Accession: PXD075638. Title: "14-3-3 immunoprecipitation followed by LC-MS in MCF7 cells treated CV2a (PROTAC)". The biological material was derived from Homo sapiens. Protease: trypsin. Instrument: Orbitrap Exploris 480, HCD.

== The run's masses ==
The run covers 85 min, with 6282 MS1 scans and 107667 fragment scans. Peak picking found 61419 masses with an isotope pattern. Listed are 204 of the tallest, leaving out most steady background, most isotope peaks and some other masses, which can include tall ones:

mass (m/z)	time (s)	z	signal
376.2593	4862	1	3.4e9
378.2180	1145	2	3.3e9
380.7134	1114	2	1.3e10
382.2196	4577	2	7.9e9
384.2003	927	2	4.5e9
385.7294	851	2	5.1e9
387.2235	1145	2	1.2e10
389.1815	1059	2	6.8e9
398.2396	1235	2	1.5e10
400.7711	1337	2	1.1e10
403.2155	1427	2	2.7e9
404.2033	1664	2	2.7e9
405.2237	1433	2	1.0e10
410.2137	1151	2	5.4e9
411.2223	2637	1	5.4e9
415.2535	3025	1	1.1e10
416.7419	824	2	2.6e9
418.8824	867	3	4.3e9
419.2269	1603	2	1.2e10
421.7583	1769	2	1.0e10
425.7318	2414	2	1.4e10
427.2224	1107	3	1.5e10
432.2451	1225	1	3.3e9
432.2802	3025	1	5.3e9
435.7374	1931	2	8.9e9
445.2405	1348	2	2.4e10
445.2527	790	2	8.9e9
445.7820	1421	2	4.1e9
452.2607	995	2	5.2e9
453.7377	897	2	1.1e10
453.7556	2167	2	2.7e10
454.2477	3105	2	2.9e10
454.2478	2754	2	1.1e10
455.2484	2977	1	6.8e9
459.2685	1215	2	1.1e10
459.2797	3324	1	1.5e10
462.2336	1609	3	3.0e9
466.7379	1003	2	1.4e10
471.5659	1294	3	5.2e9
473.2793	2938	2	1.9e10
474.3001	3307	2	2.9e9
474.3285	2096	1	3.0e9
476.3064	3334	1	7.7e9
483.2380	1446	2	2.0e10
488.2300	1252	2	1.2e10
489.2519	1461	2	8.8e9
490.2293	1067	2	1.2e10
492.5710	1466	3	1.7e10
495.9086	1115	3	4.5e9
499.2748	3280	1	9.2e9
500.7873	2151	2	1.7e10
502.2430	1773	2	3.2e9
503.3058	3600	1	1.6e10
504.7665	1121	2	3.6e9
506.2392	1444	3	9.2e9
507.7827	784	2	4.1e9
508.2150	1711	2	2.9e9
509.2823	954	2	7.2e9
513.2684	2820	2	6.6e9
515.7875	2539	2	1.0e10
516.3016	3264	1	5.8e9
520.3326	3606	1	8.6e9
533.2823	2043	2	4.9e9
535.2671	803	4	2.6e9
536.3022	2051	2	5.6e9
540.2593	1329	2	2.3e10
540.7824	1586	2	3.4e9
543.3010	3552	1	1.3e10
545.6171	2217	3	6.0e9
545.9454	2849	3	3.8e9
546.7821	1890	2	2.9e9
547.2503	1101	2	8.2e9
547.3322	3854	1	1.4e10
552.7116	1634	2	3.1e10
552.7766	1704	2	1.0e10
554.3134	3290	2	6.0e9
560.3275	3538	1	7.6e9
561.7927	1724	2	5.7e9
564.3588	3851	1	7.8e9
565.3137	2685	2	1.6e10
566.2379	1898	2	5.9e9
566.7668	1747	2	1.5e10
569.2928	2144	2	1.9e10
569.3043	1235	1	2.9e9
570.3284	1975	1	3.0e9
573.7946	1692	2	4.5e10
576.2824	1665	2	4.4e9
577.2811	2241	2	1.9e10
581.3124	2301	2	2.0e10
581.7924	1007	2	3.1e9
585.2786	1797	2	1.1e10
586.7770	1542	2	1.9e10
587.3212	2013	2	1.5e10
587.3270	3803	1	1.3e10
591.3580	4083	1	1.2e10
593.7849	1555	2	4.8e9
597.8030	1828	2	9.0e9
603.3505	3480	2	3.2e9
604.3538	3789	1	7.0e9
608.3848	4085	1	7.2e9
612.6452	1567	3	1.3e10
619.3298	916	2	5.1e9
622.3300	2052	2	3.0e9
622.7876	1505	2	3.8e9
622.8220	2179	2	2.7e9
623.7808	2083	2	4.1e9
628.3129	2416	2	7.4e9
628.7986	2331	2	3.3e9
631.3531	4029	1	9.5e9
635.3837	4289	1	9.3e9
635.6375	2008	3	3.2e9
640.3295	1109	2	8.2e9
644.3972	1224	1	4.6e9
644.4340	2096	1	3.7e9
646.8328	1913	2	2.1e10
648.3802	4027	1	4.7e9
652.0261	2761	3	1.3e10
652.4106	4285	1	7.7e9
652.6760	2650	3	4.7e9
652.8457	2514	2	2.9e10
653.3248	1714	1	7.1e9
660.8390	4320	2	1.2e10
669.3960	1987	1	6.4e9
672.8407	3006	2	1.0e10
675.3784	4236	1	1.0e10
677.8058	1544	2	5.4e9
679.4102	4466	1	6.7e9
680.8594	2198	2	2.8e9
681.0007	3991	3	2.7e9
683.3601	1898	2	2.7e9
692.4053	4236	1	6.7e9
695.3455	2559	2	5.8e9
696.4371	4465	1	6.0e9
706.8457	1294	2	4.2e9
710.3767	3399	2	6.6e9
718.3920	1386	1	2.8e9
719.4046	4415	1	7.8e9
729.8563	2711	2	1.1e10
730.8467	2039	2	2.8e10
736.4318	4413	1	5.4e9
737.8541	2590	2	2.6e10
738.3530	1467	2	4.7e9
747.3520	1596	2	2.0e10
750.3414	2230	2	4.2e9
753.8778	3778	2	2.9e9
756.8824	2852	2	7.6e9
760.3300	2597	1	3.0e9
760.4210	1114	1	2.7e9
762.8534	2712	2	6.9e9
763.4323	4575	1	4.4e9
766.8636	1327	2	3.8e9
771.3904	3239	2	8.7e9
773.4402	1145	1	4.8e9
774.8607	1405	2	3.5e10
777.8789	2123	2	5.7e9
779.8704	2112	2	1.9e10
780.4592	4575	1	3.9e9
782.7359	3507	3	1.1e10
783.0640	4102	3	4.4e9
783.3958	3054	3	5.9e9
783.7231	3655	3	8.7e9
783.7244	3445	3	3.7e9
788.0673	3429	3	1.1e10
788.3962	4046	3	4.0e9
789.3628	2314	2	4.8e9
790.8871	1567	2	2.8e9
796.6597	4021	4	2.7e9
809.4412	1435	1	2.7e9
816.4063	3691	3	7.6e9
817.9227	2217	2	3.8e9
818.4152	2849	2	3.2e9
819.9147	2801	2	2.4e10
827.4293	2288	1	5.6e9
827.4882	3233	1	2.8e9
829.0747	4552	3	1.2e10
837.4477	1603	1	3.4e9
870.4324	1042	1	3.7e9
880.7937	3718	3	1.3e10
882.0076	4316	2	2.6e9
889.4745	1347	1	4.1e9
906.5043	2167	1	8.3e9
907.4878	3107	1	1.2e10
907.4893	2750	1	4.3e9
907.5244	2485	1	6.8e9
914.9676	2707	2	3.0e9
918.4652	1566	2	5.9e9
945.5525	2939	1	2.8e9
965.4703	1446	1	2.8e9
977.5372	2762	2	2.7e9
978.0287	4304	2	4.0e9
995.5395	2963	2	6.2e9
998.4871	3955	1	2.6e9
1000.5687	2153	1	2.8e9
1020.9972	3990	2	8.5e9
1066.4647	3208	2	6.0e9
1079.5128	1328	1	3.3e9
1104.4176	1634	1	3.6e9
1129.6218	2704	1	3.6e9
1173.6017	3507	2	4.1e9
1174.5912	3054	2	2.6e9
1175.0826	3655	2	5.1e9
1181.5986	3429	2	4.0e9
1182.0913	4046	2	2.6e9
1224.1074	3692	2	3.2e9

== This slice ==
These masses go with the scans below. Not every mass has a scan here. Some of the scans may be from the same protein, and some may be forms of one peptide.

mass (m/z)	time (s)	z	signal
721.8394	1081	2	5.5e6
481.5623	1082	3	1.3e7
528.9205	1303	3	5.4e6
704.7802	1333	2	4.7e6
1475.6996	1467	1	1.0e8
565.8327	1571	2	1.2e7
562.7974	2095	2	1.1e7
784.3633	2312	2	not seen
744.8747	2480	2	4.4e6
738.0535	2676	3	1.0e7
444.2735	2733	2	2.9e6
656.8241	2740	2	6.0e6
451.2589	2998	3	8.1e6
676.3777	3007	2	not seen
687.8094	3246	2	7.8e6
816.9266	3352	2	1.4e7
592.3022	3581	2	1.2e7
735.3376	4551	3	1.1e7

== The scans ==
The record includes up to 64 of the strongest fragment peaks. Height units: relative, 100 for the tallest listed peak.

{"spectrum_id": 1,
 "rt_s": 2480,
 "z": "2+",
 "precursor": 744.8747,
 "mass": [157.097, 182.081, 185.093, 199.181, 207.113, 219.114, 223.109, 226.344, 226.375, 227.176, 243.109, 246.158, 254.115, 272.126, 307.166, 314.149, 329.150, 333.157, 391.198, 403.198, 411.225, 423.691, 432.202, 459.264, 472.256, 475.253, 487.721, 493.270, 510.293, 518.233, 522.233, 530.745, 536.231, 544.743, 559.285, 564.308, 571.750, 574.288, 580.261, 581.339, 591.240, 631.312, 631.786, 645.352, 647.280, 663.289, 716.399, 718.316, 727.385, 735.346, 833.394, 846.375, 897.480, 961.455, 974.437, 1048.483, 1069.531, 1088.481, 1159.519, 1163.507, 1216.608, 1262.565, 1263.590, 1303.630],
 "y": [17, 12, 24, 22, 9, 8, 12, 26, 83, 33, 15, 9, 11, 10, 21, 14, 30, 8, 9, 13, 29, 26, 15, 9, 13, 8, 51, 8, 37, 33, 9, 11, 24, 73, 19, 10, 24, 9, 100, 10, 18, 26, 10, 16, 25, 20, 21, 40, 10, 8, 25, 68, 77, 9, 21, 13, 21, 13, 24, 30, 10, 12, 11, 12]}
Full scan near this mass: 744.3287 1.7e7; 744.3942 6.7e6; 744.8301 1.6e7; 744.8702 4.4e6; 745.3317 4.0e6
Sequence: LLVDSQGLSGC[Carbamidomethyl]SPR (prob. 0.90)
From: SAM and SH3 domain-containing protein 1 (SASH1, O94885)
Interpreted peaks: a(2) = 199.181, b(2) = 227.176, b(5)-H2O = 510.293, y(12)++ = 631.786, y(6) = 663.289, y(8) = 833.394, y(9) = 961.455, y(10) = 1048.483, y(11) = 1163.507, y(12) = 1262.565

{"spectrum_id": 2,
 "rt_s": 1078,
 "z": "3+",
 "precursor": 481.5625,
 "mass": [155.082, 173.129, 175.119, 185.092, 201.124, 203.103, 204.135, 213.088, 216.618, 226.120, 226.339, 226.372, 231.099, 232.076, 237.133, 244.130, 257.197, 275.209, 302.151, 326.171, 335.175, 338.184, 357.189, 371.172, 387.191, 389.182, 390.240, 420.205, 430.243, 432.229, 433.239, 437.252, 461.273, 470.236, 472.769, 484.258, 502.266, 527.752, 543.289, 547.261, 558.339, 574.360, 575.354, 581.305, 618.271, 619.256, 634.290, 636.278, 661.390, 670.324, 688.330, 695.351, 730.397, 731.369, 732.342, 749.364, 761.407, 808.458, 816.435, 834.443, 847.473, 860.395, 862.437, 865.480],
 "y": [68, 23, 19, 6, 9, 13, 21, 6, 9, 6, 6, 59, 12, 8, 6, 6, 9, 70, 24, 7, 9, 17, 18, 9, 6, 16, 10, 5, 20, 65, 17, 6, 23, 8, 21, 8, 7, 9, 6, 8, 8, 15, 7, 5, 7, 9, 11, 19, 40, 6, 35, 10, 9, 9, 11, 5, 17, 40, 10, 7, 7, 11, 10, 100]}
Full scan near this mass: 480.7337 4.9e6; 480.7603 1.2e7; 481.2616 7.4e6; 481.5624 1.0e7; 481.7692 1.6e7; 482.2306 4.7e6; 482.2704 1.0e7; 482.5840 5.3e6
Sequence: SLHVGSNNSDPMGK (prob. 0.99)
From: SAM and SH3 domain-containing protein 1 (SASH1, O94885)
Interpreted peaks: a(2) = 173.129, b(2) = 201.124, y(2) = 204.135, y(4)++ = 216.618, y(3) = 335.175, b(3) = 338.184, y(4) = 432.229, b(4) = 437.252, y(5) = 547.261, b(6) = 581.305, y(6) = 634.290, b(7) = 695.351

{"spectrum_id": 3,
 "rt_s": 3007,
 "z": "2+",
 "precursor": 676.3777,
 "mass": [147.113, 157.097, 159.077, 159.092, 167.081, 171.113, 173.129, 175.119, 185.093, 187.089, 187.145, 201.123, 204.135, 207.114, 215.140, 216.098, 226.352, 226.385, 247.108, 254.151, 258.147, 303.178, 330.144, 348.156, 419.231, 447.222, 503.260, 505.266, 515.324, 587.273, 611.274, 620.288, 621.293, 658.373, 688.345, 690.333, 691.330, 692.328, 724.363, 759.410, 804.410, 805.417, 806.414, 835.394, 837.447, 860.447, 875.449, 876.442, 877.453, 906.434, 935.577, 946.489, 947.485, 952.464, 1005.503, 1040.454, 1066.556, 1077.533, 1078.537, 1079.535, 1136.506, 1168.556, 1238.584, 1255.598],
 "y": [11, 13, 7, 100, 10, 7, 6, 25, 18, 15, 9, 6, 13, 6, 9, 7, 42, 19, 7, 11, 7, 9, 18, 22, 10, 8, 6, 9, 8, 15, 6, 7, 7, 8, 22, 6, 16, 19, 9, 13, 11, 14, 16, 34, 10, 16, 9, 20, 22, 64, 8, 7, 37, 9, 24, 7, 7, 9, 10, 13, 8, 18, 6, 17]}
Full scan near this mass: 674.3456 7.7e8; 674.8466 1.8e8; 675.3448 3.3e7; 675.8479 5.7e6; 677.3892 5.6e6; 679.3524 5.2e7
Sequence: SDTLGHILPTLGK (prob. 0.90)
From: Phosphatidate phosphatase LPIN1 (LPIN1, Q14693)
Interpreted peaks: y(1) = 147.113, y(2) = 204.135, b(8)++ = 419.231, y(5) = 515.324, b(6) = 611.274, b(7) = 724.363, b(8) = 837.447, y(9) = 935.577

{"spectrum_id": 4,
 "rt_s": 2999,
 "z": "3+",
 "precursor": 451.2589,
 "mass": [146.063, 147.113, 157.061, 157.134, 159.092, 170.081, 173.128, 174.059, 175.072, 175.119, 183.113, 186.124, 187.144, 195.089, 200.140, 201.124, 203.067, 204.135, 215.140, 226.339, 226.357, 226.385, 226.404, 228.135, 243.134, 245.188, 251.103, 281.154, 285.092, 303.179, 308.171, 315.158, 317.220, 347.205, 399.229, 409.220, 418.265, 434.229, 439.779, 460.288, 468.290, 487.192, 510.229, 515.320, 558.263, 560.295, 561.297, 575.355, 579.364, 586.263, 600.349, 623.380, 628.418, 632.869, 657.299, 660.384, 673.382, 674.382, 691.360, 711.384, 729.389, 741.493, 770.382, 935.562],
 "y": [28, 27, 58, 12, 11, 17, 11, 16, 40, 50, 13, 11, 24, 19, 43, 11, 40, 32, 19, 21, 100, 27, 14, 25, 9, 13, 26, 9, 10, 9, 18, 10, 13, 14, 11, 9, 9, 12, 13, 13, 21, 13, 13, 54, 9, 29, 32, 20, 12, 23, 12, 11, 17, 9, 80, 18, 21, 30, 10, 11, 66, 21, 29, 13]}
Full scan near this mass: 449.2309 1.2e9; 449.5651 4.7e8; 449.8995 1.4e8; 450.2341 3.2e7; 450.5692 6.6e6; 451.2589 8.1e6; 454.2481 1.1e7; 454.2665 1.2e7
Same neutral mass as scan 3, at another charge and at about the same time. Shared peaks include scan 3's y(1), y(2), y(5) and y(9).
Sequence: SDTLGHILPTLGK (prob. 0.99)
From: Phosphatidate phosphatase LPIN1 (LPIN1, Q14693)
Interpreted peaks: y(1) = 147.113, a(2) = 175.072, y(2)-H2O = 186.124, y(4)-NH3++ = 201.124, b(2) = 203.067, y(2) = 204.135, int LGH = 308.171, y(3) = 317.220, int TLGH = 409.220, y(4) = 418.265, y(8)++ = 439.779, y(9)++ = 468.290, y(5) = 515.320, y(11)++ = 575.355, y(12)++ = 632.869, y(7) = 741.493, y(9) = 935.562

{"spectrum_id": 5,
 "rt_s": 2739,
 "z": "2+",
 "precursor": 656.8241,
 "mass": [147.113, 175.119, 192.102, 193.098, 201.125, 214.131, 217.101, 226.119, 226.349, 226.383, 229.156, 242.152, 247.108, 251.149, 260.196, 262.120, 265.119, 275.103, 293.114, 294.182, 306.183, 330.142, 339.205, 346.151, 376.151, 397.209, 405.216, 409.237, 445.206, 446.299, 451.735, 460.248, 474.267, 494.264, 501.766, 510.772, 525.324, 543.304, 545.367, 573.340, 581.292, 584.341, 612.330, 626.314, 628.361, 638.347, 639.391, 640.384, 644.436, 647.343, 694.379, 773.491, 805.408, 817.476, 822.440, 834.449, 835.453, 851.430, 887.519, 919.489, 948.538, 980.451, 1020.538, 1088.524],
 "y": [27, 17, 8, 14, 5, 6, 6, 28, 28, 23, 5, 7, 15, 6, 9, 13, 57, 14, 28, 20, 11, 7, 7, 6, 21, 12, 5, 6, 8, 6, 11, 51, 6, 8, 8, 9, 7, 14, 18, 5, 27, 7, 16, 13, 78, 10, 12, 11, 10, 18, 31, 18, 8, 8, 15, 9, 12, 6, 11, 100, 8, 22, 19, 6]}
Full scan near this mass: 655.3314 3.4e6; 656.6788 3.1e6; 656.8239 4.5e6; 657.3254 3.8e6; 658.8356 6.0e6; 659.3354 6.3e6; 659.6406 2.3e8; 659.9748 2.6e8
Sequence: EYTPQLSAEFK (prob. 0.99)
From: Ubiquitin carboxyl-terminal hydrolase 43 (USP43, Q70EL4)
Interpreted peaks: y(1) = 147.113, int LS = 201.125, int PQ = 226.119, int QL = 242.152, a(2) = 265.119, b(2)-H2O = 275.103, b(2) = 293.114, y(2) = 294.182, int PQL = 339.205, b(3)-H2O = 376.151, y(3)-H2O = 405.216, y(8)-NH3++ = 451.735, y(8)++ = 460.248, y(4) = 494.264, y(9)-H2O++ = 501.766, y(9)++ = 510.772, y(5) = 581.292, int PQLSAE = 626.314, y(6) = 694.379, y(7)-NH3 = 805.408, y(7) = 822.440, y(8) = 919.489, y(9) = 1020.538

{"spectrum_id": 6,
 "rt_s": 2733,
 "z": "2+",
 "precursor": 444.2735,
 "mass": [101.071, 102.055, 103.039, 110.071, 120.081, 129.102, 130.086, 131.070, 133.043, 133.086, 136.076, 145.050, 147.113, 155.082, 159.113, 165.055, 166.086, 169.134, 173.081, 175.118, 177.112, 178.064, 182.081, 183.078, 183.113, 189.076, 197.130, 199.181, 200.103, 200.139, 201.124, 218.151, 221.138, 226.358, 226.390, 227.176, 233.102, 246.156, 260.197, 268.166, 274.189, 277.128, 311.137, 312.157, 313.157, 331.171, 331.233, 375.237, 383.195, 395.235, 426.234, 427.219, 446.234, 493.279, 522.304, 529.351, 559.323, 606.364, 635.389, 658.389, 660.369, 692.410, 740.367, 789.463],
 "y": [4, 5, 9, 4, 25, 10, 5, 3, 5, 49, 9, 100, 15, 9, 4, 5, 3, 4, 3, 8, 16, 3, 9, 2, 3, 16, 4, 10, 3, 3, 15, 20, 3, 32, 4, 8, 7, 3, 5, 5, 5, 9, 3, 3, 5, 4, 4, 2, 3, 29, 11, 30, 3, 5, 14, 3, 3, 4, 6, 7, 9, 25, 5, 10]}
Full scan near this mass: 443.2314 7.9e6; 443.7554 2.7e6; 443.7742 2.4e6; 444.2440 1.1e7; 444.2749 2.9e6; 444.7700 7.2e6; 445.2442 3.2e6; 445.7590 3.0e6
Sequence: C[Carbamidomethyl]QLLLIK (prob. 0.20); C[Carbamidomethyl]QLLILK (prob. 0.20); AKKDNLAK (prob. 0.05)
From: Integrator complex subunit 4 (INTS4, Q96HW7) (or a close relative), if the peptide is right
Interpreted peaks (best match): imm(Q) = 101.071, y(1)-H2O = 129.102, y(1)-NH3 = 130.086, a(1) = 133.043, y(1) = 147.113, y(2) = 260.197
Likely co-fragmented peptide: VPGIFISR [z=2] - y(1) = 175.118, b(2) = 197.130, y(3) = 375.237, y(4) = 522.304, y(5) = 635.389, y(6) = 692.410, y(7) = 789.463

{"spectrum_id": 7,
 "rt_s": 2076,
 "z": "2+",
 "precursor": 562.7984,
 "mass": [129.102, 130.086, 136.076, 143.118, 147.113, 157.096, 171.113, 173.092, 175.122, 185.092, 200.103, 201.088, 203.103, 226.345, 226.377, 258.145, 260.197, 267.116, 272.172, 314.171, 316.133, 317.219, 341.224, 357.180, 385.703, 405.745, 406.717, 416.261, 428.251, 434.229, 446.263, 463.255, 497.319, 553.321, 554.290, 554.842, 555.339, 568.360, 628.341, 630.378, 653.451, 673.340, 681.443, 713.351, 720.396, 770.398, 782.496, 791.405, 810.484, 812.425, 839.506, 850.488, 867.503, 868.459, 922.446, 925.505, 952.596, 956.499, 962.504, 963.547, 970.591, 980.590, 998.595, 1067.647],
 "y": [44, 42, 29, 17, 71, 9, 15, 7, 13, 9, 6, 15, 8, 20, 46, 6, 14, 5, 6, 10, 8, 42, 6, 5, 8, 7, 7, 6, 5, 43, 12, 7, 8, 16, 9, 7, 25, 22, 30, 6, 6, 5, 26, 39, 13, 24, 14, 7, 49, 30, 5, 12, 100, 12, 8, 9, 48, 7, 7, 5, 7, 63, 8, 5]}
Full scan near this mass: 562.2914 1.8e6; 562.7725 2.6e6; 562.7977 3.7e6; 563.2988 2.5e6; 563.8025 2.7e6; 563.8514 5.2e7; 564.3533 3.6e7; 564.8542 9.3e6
Sequence: GLSPPQC[Carbamidomethyl]LPR (prob. 0.90)
From: SAM and SH3 domain-containing protein 1 (SASH1, O94885)
Interpreted peaks: a(2) = 143.118, b(2) = 171.113, y(1) = 175.122, b(3) = 258.145, y(2) = 272.172, y(6)++ = 385.703, y(7)++ = 434.229, parent-NH3++ = 554.290, y(5) = 673.340, y(6) = 770.398

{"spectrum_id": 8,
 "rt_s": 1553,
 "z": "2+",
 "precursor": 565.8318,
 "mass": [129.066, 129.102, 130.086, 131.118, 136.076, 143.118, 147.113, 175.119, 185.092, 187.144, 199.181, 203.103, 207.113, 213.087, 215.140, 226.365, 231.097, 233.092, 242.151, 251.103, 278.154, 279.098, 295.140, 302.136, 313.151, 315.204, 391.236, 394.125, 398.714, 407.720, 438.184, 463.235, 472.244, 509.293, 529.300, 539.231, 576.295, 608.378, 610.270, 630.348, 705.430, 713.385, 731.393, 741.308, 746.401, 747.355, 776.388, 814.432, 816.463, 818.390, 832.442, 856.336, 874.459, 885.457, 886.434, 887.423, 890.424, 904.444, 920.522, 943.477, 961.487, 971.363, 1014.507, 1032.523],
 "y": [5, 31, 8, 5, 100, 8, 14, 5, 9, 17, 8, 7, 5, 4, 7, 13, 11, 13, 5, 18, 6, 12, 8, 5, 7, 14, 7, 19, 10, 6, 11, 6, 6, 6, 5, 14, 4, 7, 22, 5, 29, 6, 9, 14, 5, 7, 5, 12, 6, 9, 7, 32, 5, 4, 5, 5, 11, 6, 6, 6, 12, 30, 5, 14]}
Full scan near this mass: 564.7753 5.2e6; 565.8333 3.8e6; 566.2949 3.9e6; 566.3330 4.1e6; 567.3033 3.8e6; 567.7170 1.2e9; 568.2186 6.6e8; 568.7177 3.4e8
Sequence: IPSQPPPVPAK (prob. 0.90)
From: SAM and SH3 domain-containing protein 1 (SASH1, O94885)
Interpreted peaks: y(1)-H2O = 129.102, y(1)-NH3 = 130.086, y(1) = 147.113, y(3) = 315.204, y(10)++ = 509.293, y(6) = 608.378, y(7) = 705.430, b(8) = 816.463, y(9) = 920.522

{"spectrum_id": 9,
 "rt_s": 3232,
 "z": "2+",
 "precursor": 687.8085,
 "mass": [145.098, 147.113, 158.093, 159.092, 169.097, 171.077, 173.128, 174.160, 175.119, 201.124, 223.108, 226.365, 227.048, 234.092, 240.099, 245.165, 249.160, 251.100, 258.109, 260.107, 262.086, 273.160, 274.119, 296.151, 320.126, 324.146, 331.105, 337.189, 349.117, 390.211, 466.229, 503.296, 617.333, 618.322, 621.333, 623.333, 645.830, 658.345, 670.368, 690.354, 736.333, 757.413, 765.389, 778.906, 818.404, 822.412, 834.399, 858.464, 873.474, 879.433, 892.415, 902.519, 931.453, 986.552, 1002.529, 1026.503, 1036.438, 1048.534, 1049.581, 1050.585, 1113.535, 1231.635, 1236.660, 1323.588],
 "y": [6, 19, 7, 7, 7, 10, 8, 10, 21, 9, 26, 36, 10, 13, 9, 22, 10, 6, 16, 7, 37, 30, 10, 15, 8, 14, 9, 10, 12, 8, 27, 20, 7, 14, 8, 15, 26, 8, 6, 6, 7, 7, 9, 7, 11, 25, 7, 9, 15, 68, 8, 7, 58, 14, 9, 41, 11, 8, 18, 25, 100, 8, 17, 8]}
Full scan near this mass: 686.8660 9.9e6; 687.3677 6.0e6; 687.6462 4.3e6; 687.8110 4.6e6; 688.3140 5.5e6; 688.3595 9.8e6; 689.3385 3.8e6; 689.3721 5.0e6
Sequence: TC[Carbamidomethyl]SFGGFDLTNR (prob. 0.99)
From: SAM and SH3 domain-containing protein 1 (SASH1, O94885)
Interpreted peaks: y(1)-NH3 = 158.093, y(1) = 175.119, a(2) = 234.092, b(2) = 262.086, int GFD = 320.126, b(3)-H2O = 331.105, b(3) = 349.117, y(3) = 390.211, y(4) = 503.296, y(5) = 618.322, y(6) = 765.389, y(7) = 822.412, y(8) = 879.433, y(9) = 1026.503, y(10) = 1113.535

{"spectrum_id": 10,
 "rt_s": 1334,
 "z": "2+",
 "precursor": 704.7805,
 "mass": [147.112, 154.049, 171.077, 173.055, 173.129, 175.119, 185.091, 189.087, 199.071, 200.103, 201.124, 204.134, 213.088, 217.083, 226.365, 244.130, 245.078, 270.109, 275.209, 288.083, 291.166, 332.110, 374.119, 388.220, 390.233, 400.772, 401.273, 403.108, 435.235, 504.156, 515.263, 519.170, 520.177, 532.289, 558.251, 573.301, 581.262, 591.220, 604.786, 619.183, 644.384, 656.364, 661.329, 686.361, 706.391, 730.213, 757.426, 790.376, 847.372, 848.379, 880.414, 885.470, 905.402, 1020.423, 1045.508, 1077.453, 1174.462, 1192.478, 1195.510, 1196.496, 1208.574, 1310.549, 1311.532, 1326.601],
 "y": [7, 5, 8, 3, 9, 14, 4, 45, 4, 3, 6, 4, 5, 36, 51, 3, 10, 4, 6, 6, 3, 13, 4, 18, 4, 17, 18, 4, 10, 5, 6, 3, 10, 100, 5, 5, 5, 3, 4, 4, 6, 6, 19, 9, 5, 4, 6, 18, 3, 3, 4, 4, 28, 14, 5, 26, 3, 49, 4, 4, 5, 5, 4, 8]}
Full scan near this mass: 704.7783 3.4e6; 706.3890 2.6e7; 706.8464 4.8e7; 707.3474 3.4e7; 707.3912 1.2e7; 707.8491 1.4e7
Sequence: SEDGDDEEPPYR (prob. 0.99)
From: SAM and SH3 domain-containing protein 1 (SASH1, O94885)
Interpreted peaks: int DG = 173.055, y(1) = 175.119, a(2) = 189.087, b(2)-H2O = 199.071, b(2) = 217.083, int ED = 245.078, int DGD = 288.083, b(3) = 332.110, int DEE = 374.119, int DGDD = 403.108, y(3) = 435.235, b(5) = 504.156, y(4)-NH3 = 515.263, y(4) = 532.289, b(6) = 619.183, y(5) = 661.329, b(7)-H2O = 730.213, y(6) = 790.376, y(7) = 905.402, y(8) = 1020.423, y(9) = 1077.453, y(10)-H2O = 1174.462, y(10) = 1192.478

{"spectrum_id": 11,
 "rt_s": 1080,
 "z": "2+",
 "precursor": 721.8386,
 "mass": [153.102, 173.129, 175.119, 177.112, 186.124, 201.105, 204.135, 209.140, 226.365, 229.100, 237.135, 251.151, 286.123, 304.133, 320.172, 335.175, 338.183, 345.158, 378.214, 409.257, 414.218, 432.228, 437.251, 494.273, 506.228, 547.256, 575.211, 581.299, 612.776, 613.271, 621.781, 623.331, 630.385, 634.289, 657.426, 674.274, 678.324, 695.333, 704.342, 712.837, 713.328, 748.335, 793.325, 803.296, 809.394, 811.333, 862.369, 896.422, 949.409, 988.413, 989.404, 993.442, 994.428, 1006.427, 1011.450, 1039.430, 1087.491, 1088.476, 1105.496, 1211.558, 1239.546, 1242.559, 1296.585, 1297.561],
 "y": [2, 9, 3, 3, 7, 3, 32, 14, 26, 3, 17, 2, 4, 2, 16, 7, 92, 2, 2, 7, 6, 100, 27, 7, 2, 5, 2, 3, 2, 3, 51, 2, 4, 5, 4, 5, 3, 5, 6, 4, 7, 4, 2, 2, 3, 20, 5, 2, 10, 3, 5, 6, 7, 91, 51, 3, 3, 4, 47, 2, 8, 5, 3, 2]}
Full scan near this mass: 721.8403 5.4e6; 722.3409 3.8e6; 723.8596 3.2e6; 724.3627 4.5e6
Same neutral mass as scan 2, at another charge and at about the same time. Recurring here: scan 2's b(3), b(4), b(6), y(2), y(3), y(4), y(5) and y(6).
Sequence: SLHVGSNNSDPMGK (prob. 0.99)
From: SAM and SH3 domain-containing protein 1 (SASH1, O94885)
Interpreted peaks: a(2) = 173.129, y(2)-H2O = 186.124, int PM-CO = 201.105, y(2) = 204.135, int HV-CO = 209.140, int PM = 229.100, int HV = 237.135, int LH = 251.151, int PMG = 286.123, b(3)-H2O = 320.172, y(3) = 335.175, b(3) = 338.183, a(4) = 409.257, y(4)-H2O = 414.218, y(4) = 432.228, b(4) = 437.251, b(5) = 494.273, b(10)++ = 506.228, y(5) = 547.256, b(6) = 581.299, y(12)-H2O++ = 612.776, y(12)-NH3++ = 613.271, y(12)++ = 621.781, y(6) = 634.289, y(13)++ = 678.324, parent-H2O++ = 712.837, parent-NH3++ = 713.328, y(7) = 748.335, b(8) = 809.394, y(8) = 862.369, b(9) = 896.422, y(9) = 949.409, y(10)-H2O = 988.413, y(10)-NH3 = 989.404, b(10)-H2O = 993.442, b(10)-NH3 = 994.428, y(10) = 1006.427, b(10) = 1011.450, y(11)-H2O = 1087.491, y(11)-NH3 = 1088.476, y(11) = 1105.496, a(12) = 1211.558, b(12) = 1239.546, y(12) = 1242.559

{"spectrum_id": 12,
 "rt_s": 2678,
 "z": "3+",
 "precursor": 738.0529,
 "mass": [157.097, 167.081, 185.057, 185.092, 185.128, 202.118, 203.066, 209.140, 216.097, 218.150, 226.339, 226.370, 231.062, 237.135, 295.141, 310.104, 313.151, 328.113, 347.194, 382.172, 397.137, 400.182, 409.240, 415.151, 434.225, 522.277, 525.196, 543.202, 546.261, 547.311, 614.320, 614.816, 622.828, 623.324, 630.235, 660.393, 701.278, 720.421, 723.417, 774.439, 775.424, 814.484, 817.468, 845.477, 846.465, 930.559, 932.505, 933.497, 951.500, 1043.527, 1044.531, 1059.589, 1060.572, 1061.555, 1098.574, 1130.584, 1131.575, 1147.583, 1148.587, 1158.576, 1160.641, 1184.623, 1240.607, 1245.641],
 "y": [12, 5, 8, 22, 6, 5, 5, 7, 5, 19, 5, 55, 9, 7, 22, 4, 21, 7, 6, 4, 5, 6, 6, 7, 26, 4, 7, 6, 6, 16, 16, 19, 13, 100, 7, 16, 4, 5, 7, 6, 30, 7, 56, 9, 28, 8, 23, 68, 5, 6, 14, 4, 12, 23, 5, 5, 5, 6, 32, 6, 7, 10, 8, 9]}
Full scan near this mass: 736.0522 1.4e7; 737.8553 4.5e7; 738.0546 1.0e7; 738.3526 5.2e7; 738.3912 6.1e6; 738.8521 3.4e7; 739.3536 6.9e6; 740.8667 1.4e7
Sequence: VSQDLEVEKPDASPTSLQLR (prob. 0.60)
From: SAM and SH3 domain-containing protein 1 (SASH1, O94885), if the peptide is right
Interpreted peaks: y(7) = 814.484, y(11) = 1184.623, b(11) = 1240.607

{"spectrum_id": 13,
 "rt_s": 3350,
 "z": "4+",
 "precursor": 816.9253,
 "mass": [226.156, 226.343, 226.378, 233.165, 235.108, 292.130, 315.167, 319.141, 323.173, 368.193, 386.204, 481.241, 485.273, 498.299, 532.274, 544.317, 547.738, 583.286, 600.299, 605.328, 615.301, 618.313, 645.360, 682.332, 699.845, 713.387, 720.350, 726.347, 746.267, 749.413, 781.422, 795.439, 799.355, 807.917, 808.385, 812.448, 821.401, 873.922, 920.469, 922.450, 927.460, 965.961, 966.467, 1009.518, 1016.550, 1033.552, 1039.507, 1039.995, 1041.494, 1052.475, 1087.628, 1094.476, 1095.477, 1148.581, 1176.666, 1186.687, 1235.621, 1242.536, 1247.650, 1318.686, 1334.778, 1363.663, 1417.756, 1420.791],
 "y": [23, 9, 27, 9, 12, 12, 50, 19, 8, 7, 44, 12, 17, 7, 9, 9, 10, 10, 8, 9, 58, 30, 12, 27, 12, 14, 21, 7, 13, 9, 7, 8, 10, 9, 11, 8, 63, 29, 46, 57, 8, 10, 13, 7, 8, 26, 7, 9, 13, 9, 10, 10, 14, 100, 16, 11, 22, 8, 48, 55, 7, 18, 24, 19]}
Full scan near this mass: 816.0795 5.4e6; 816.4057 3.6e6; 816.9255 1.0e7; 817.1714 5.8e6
Sequence: LPKPPTDPLGAVFSPPQASPPQPSHGLQSC[Carbamidomethyl]R at M+1 (prob. 0.90)
From: Serine/threonine-protein kinase ULK1 (ULK1, O75385)
Interpreted peaks: int PPQ = 323.173, int GLQS = 386.204, int PPQAS = 481.241, b(11)++ = 544.317, y(17)+++ = 615.301, y(12)++ = 682.332, y(6) = 720.350, b(7) = 749.413, y(16)++ = 873.922, y(17)++ = 922.450, y(18)++ = 965.961, y(18)++ M+1 = 966.467, y(19)++ = 1039.507, y(9) = 1041.494, b(11) = 1087.628, b(12) = 1186.687, y(12) = 1363.663, b(14) = 1420.791

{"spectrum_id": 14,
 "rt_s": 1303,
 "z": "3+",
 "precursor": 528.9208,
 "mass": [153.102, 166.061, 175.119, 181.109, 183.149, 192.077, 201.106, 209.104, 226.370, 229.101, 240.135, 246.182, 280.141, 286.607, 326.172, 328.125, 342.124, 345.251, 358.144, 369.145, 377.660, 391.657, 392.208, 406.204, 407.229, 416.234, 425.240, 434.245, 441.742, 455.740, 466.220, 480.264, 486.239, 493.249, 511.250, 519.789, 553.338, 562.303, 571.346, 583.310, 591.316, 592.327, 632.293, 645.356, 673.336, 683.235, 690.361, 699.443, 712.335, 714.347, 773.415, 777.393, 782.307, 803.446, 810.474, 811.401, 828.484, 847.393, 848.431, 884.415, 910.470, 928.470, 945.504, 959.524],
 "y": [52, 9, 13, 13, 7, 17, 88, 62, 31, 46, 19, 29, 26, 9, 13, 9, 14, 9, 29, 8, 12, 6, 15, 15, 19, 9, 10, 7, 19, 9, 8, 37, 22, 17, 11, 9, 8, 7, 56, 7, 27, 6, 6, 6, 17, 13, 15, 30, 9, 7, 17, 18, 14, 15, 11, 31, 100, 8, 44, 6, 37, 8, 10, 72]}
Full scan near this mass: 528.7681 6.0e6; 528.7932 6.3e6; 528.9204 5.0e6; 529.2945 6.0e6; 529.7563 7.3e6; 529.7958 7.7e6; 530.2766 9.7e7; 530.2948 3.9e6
Sequence: C[Carbamidomethyl]PHC[Carbamidomethyl]QVLQQGMVK (prob. 0.90)
From: Ubiquitin carboxyl-terminal hydrolase 43 (USP43, Q70EL4)
Interpreted peaks: y(2) = 246.182, b(5)++ = 342.124, b(6)++ = 391.657, y(4)-H2O = 416.234, y(4) = 434.245, y(5) = 562.303, y(6)-NH3 = 673.336, b(5) = 683.235, y(6) = 690.361, b(6) = 782.307, y(7) = 803.446
Likely co-fragmented peptide: AHAWPSPYK [z=2] - b(2) = 209.104, b(3) = 280.141, y(3) = 407.229, b(4) = 466.220, y(5) = 591.316, y(6) = 777.393, y(7) = 848.431

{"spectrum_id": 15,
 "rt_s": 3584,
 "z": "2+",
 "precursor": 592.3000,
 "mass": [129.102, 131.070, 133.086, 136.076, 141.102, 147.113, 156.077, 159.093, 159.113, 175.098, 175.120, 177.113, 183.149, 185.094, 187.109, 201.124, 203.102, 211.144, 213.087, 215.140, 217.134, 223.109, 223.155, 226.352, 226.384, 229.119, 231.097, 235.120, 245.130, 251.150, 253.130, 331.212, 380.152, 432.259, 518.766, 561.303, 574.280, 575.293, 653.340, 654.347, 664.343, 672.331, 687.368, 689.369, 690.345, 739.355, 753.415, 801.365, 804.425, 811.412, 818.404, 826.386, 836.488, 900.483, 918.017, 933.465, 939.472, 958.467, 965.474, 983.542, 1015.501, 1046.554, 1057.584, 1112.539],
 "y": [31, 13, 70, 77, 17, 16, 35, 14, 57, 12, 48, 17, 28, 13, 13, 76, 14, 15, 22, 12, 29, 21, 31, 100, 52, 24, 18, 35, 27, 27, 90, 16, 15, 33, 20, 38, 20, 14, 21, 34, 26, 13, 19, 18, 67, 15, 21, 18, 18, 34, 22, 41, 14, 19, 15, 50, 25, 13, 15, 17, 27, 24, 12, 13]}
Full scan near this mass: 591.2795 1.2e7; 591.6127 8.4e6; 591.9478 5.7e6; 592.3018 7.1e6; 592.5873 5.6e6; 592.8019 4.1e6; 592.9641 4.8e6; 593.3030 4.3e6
Sequence: FPLSGLNMAPH (prob. 0.99)
From: Ubiquitin carboxyl-terminal hydrolase 43 (USP43, Q70EL4)
Interpreted peaks: y(1) = 156.077, a(2) = 217.134, y(2)-H2O = 235.120, b(2) = 245.130, y(2) = 253.130, y(10)++ = 518.766, y(7) = 739.355, y(8) = 826.386, y(9) = 939.472

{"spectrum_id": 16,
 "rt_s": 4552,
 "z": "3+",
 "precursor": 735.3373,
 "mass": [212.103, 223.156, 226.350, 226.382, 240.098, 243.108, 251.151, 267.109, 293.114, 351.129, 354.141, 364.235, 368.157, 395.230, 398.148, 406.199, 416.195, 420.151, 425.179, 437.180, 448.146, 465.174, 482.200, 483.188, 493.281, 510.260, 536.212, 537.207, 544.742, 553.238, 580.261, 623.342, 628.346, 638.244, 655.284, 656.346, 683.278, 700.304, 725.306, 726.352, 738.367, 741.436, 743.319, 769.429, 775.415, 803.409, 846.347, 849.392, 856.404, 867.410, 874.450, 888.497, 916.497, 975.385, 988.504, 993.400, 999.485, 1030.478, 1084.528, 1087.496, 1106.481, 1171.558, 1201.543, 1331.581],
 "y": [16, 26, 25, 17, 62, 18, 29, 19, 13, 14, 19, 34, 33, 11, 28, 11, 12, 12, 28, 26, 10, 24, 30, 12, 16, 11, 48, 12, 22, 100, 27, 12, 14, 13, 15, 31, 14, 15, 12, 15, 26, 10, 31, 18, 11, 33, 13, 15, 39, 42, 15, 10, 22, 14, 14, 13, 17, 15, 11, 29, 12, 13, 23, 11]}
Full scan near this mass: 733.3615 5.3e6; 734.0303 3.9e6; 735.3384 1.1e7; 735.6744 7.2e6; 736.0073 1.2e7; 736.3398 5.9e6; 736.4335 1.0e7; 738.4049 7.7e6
Sequence: EHMPTFLFNGYEDLDTFK (prob. 0.99)
From: SAM and SH3 domain-containing protein 1 (SASH1, O94885)
Interpreted peaks: b(2) = 267.109, y(3) = 395.230, b(3) = 398.148, y(4) = 510.260, y(5) = 623.342, b(6)-H2O = 725.306, y(6) = 738.367, b(6) = 743.319, b(7) = 856.404, y(7) = 867.410, y(8) = 1030.478, y(9) = 1087.496, y(10) = 1201.543, y(11)-NH3 = 1331.581

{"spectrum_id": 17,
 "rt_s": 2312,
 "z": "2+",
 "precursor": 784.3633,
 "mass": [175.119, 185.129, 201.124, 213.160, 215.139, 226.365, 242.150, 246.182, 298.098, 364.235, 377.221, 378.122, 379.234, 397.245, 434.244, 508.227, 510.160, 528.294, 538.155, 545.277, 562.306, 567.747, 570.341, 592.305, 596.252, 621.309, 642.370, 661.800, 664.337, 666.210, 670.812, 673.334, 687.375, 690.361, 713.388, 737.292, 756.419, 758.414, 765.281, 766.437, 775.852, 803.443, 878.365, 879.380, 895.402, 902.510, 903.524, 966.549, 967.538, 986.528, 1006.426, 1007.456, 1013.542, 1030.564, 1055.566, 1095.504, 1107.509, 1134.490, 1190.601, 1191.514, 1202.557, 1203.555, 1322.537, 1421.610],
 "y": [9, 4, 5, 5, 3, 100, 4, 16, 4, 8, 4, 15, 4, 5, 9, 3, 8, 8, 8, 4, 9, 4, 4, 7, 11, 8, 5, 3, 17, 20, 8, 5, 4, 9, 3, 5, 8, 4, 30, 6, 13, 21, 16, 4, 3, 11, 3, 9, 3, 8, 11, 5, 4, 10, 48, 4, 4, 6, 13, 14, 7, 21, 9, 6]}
Against scan 14, this peptide measures about 17.03 Da lighter. Recurring here: that scan's y(2), y(4), y(5), y(6) and y(7). Shifted by that mass: scan 14's b(5) to 666.210, b(6) to 765.281.
Sequence: C[Pyro-carbamidomethyl]PHC[Carbamidomethyl]QVLQQGMVK (prob. 0.75)
From: Ubiquitin carboxyl-terminal hydrolase 43 (USP43, Q70EL4), if the peptide is right
Interpreted peaks: int VL = 213.160, int LQ = 242.150, y(2) = 246.182, int HC[Carbamidomethyl] = 298.098, y(3) = 377.221, b(3) = 378.122, y(4) = 434.244, a(4) = 510.160, b(4) = 538.155, y(5)-NH3 = 545.277, y(5) = 562.306, b(9)++ = 567.747, b(10)++ = 596.252, y(11)++ = 664.337, b(5) = 666.210, y(6)-NH3 = 673.334, y(6) = 690.361, b(6) = 765.281, parent-NH3++ = 775.852, y(7) = 803.443, b(7) = 878.365, y(8) = 902.510, b(8) = 1006.426, y(9)-NH3 = 1013.542, y(9) = 1030.564, b(9) = 1134.490, y(10) = 1190.601, b(10) = 1191.514, b(11) = 1322.537, b(12) = 1421.610

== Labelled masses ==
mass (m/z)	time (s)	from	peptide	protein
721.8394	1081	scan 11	SLHVGSNNSDPMGK	SASH1
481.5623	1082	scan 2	SLHVGSNNSDPMGK	SASH1
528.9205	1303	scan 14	C[Carbamidomethyl]PHC[Carbamidomethyl]QVLQQGMVK	USP43
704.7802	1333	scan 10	SEDGDDEEPPYR	SASH1
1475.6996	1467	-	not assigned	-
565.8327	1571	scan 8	IPSQPPPVPAK	SASH1
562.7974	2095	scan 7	GLSPPQC[Carbamidomethyl]LPR	SASH1
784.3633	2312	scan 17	C[Pyro-carbamidomethyl]PHC[Carbamidomethyl]QVLQQGMVK (uncertain)	USP43, if the peptide is right
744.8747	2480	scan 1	LLVDSQGLSGC[Carbamidomethyl]SPR	SASH1
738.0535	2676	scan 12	VSQDLEVEKPDASPTSLQLR (uncertain)	SASH1, if the peptide is right
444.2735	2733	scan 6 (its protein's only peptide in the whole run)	C[Carbamidomethyl]QLLLIK (only a guess)	INTS4 (or a close relative), if the peptide is right (rests on one peptide)
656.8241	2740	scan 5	EYTPQLSAEFK	USP43
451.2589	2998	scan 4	SDTLGHILPTLGK	LPIN1
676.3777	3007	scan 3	SDTLGHILPTLGK	LPIN1
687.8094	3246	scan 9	TC[Carbamidomethyl]SFGGFDLTNR	SASH1
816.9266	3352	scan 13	LPKPPTDPLGAVFSPPQASPPQPSHGLQSC[Carbamidomethyl]R at M+1	ULK1
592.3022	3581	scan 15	FPLSGLNMAPH	USP43
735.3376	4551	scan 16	EHMPTFLFNGYEDLDTFK	SASH1

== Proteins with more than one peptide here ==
- Scans 1, 2, 7, 8, 9, 10, 11 and 16: 7 peptides of SAM and SH3 domain-containing protein 1 (SASH1, O94885). These scans cover residues 405-430, 541-552, 649-666, 710-723, 921-930 and 980-990 of its 1247 residues. Scan 12 may belong here too.
- Scans 5, 14 and 15: 3 peptides of Ubiquitin carboxyl-terminal hydrolase 43 (USP43, Q70EL4). These scans cover residues 158-168, 563-575 and 608-618 of its 1123 residues. Scan 17 may belong here too.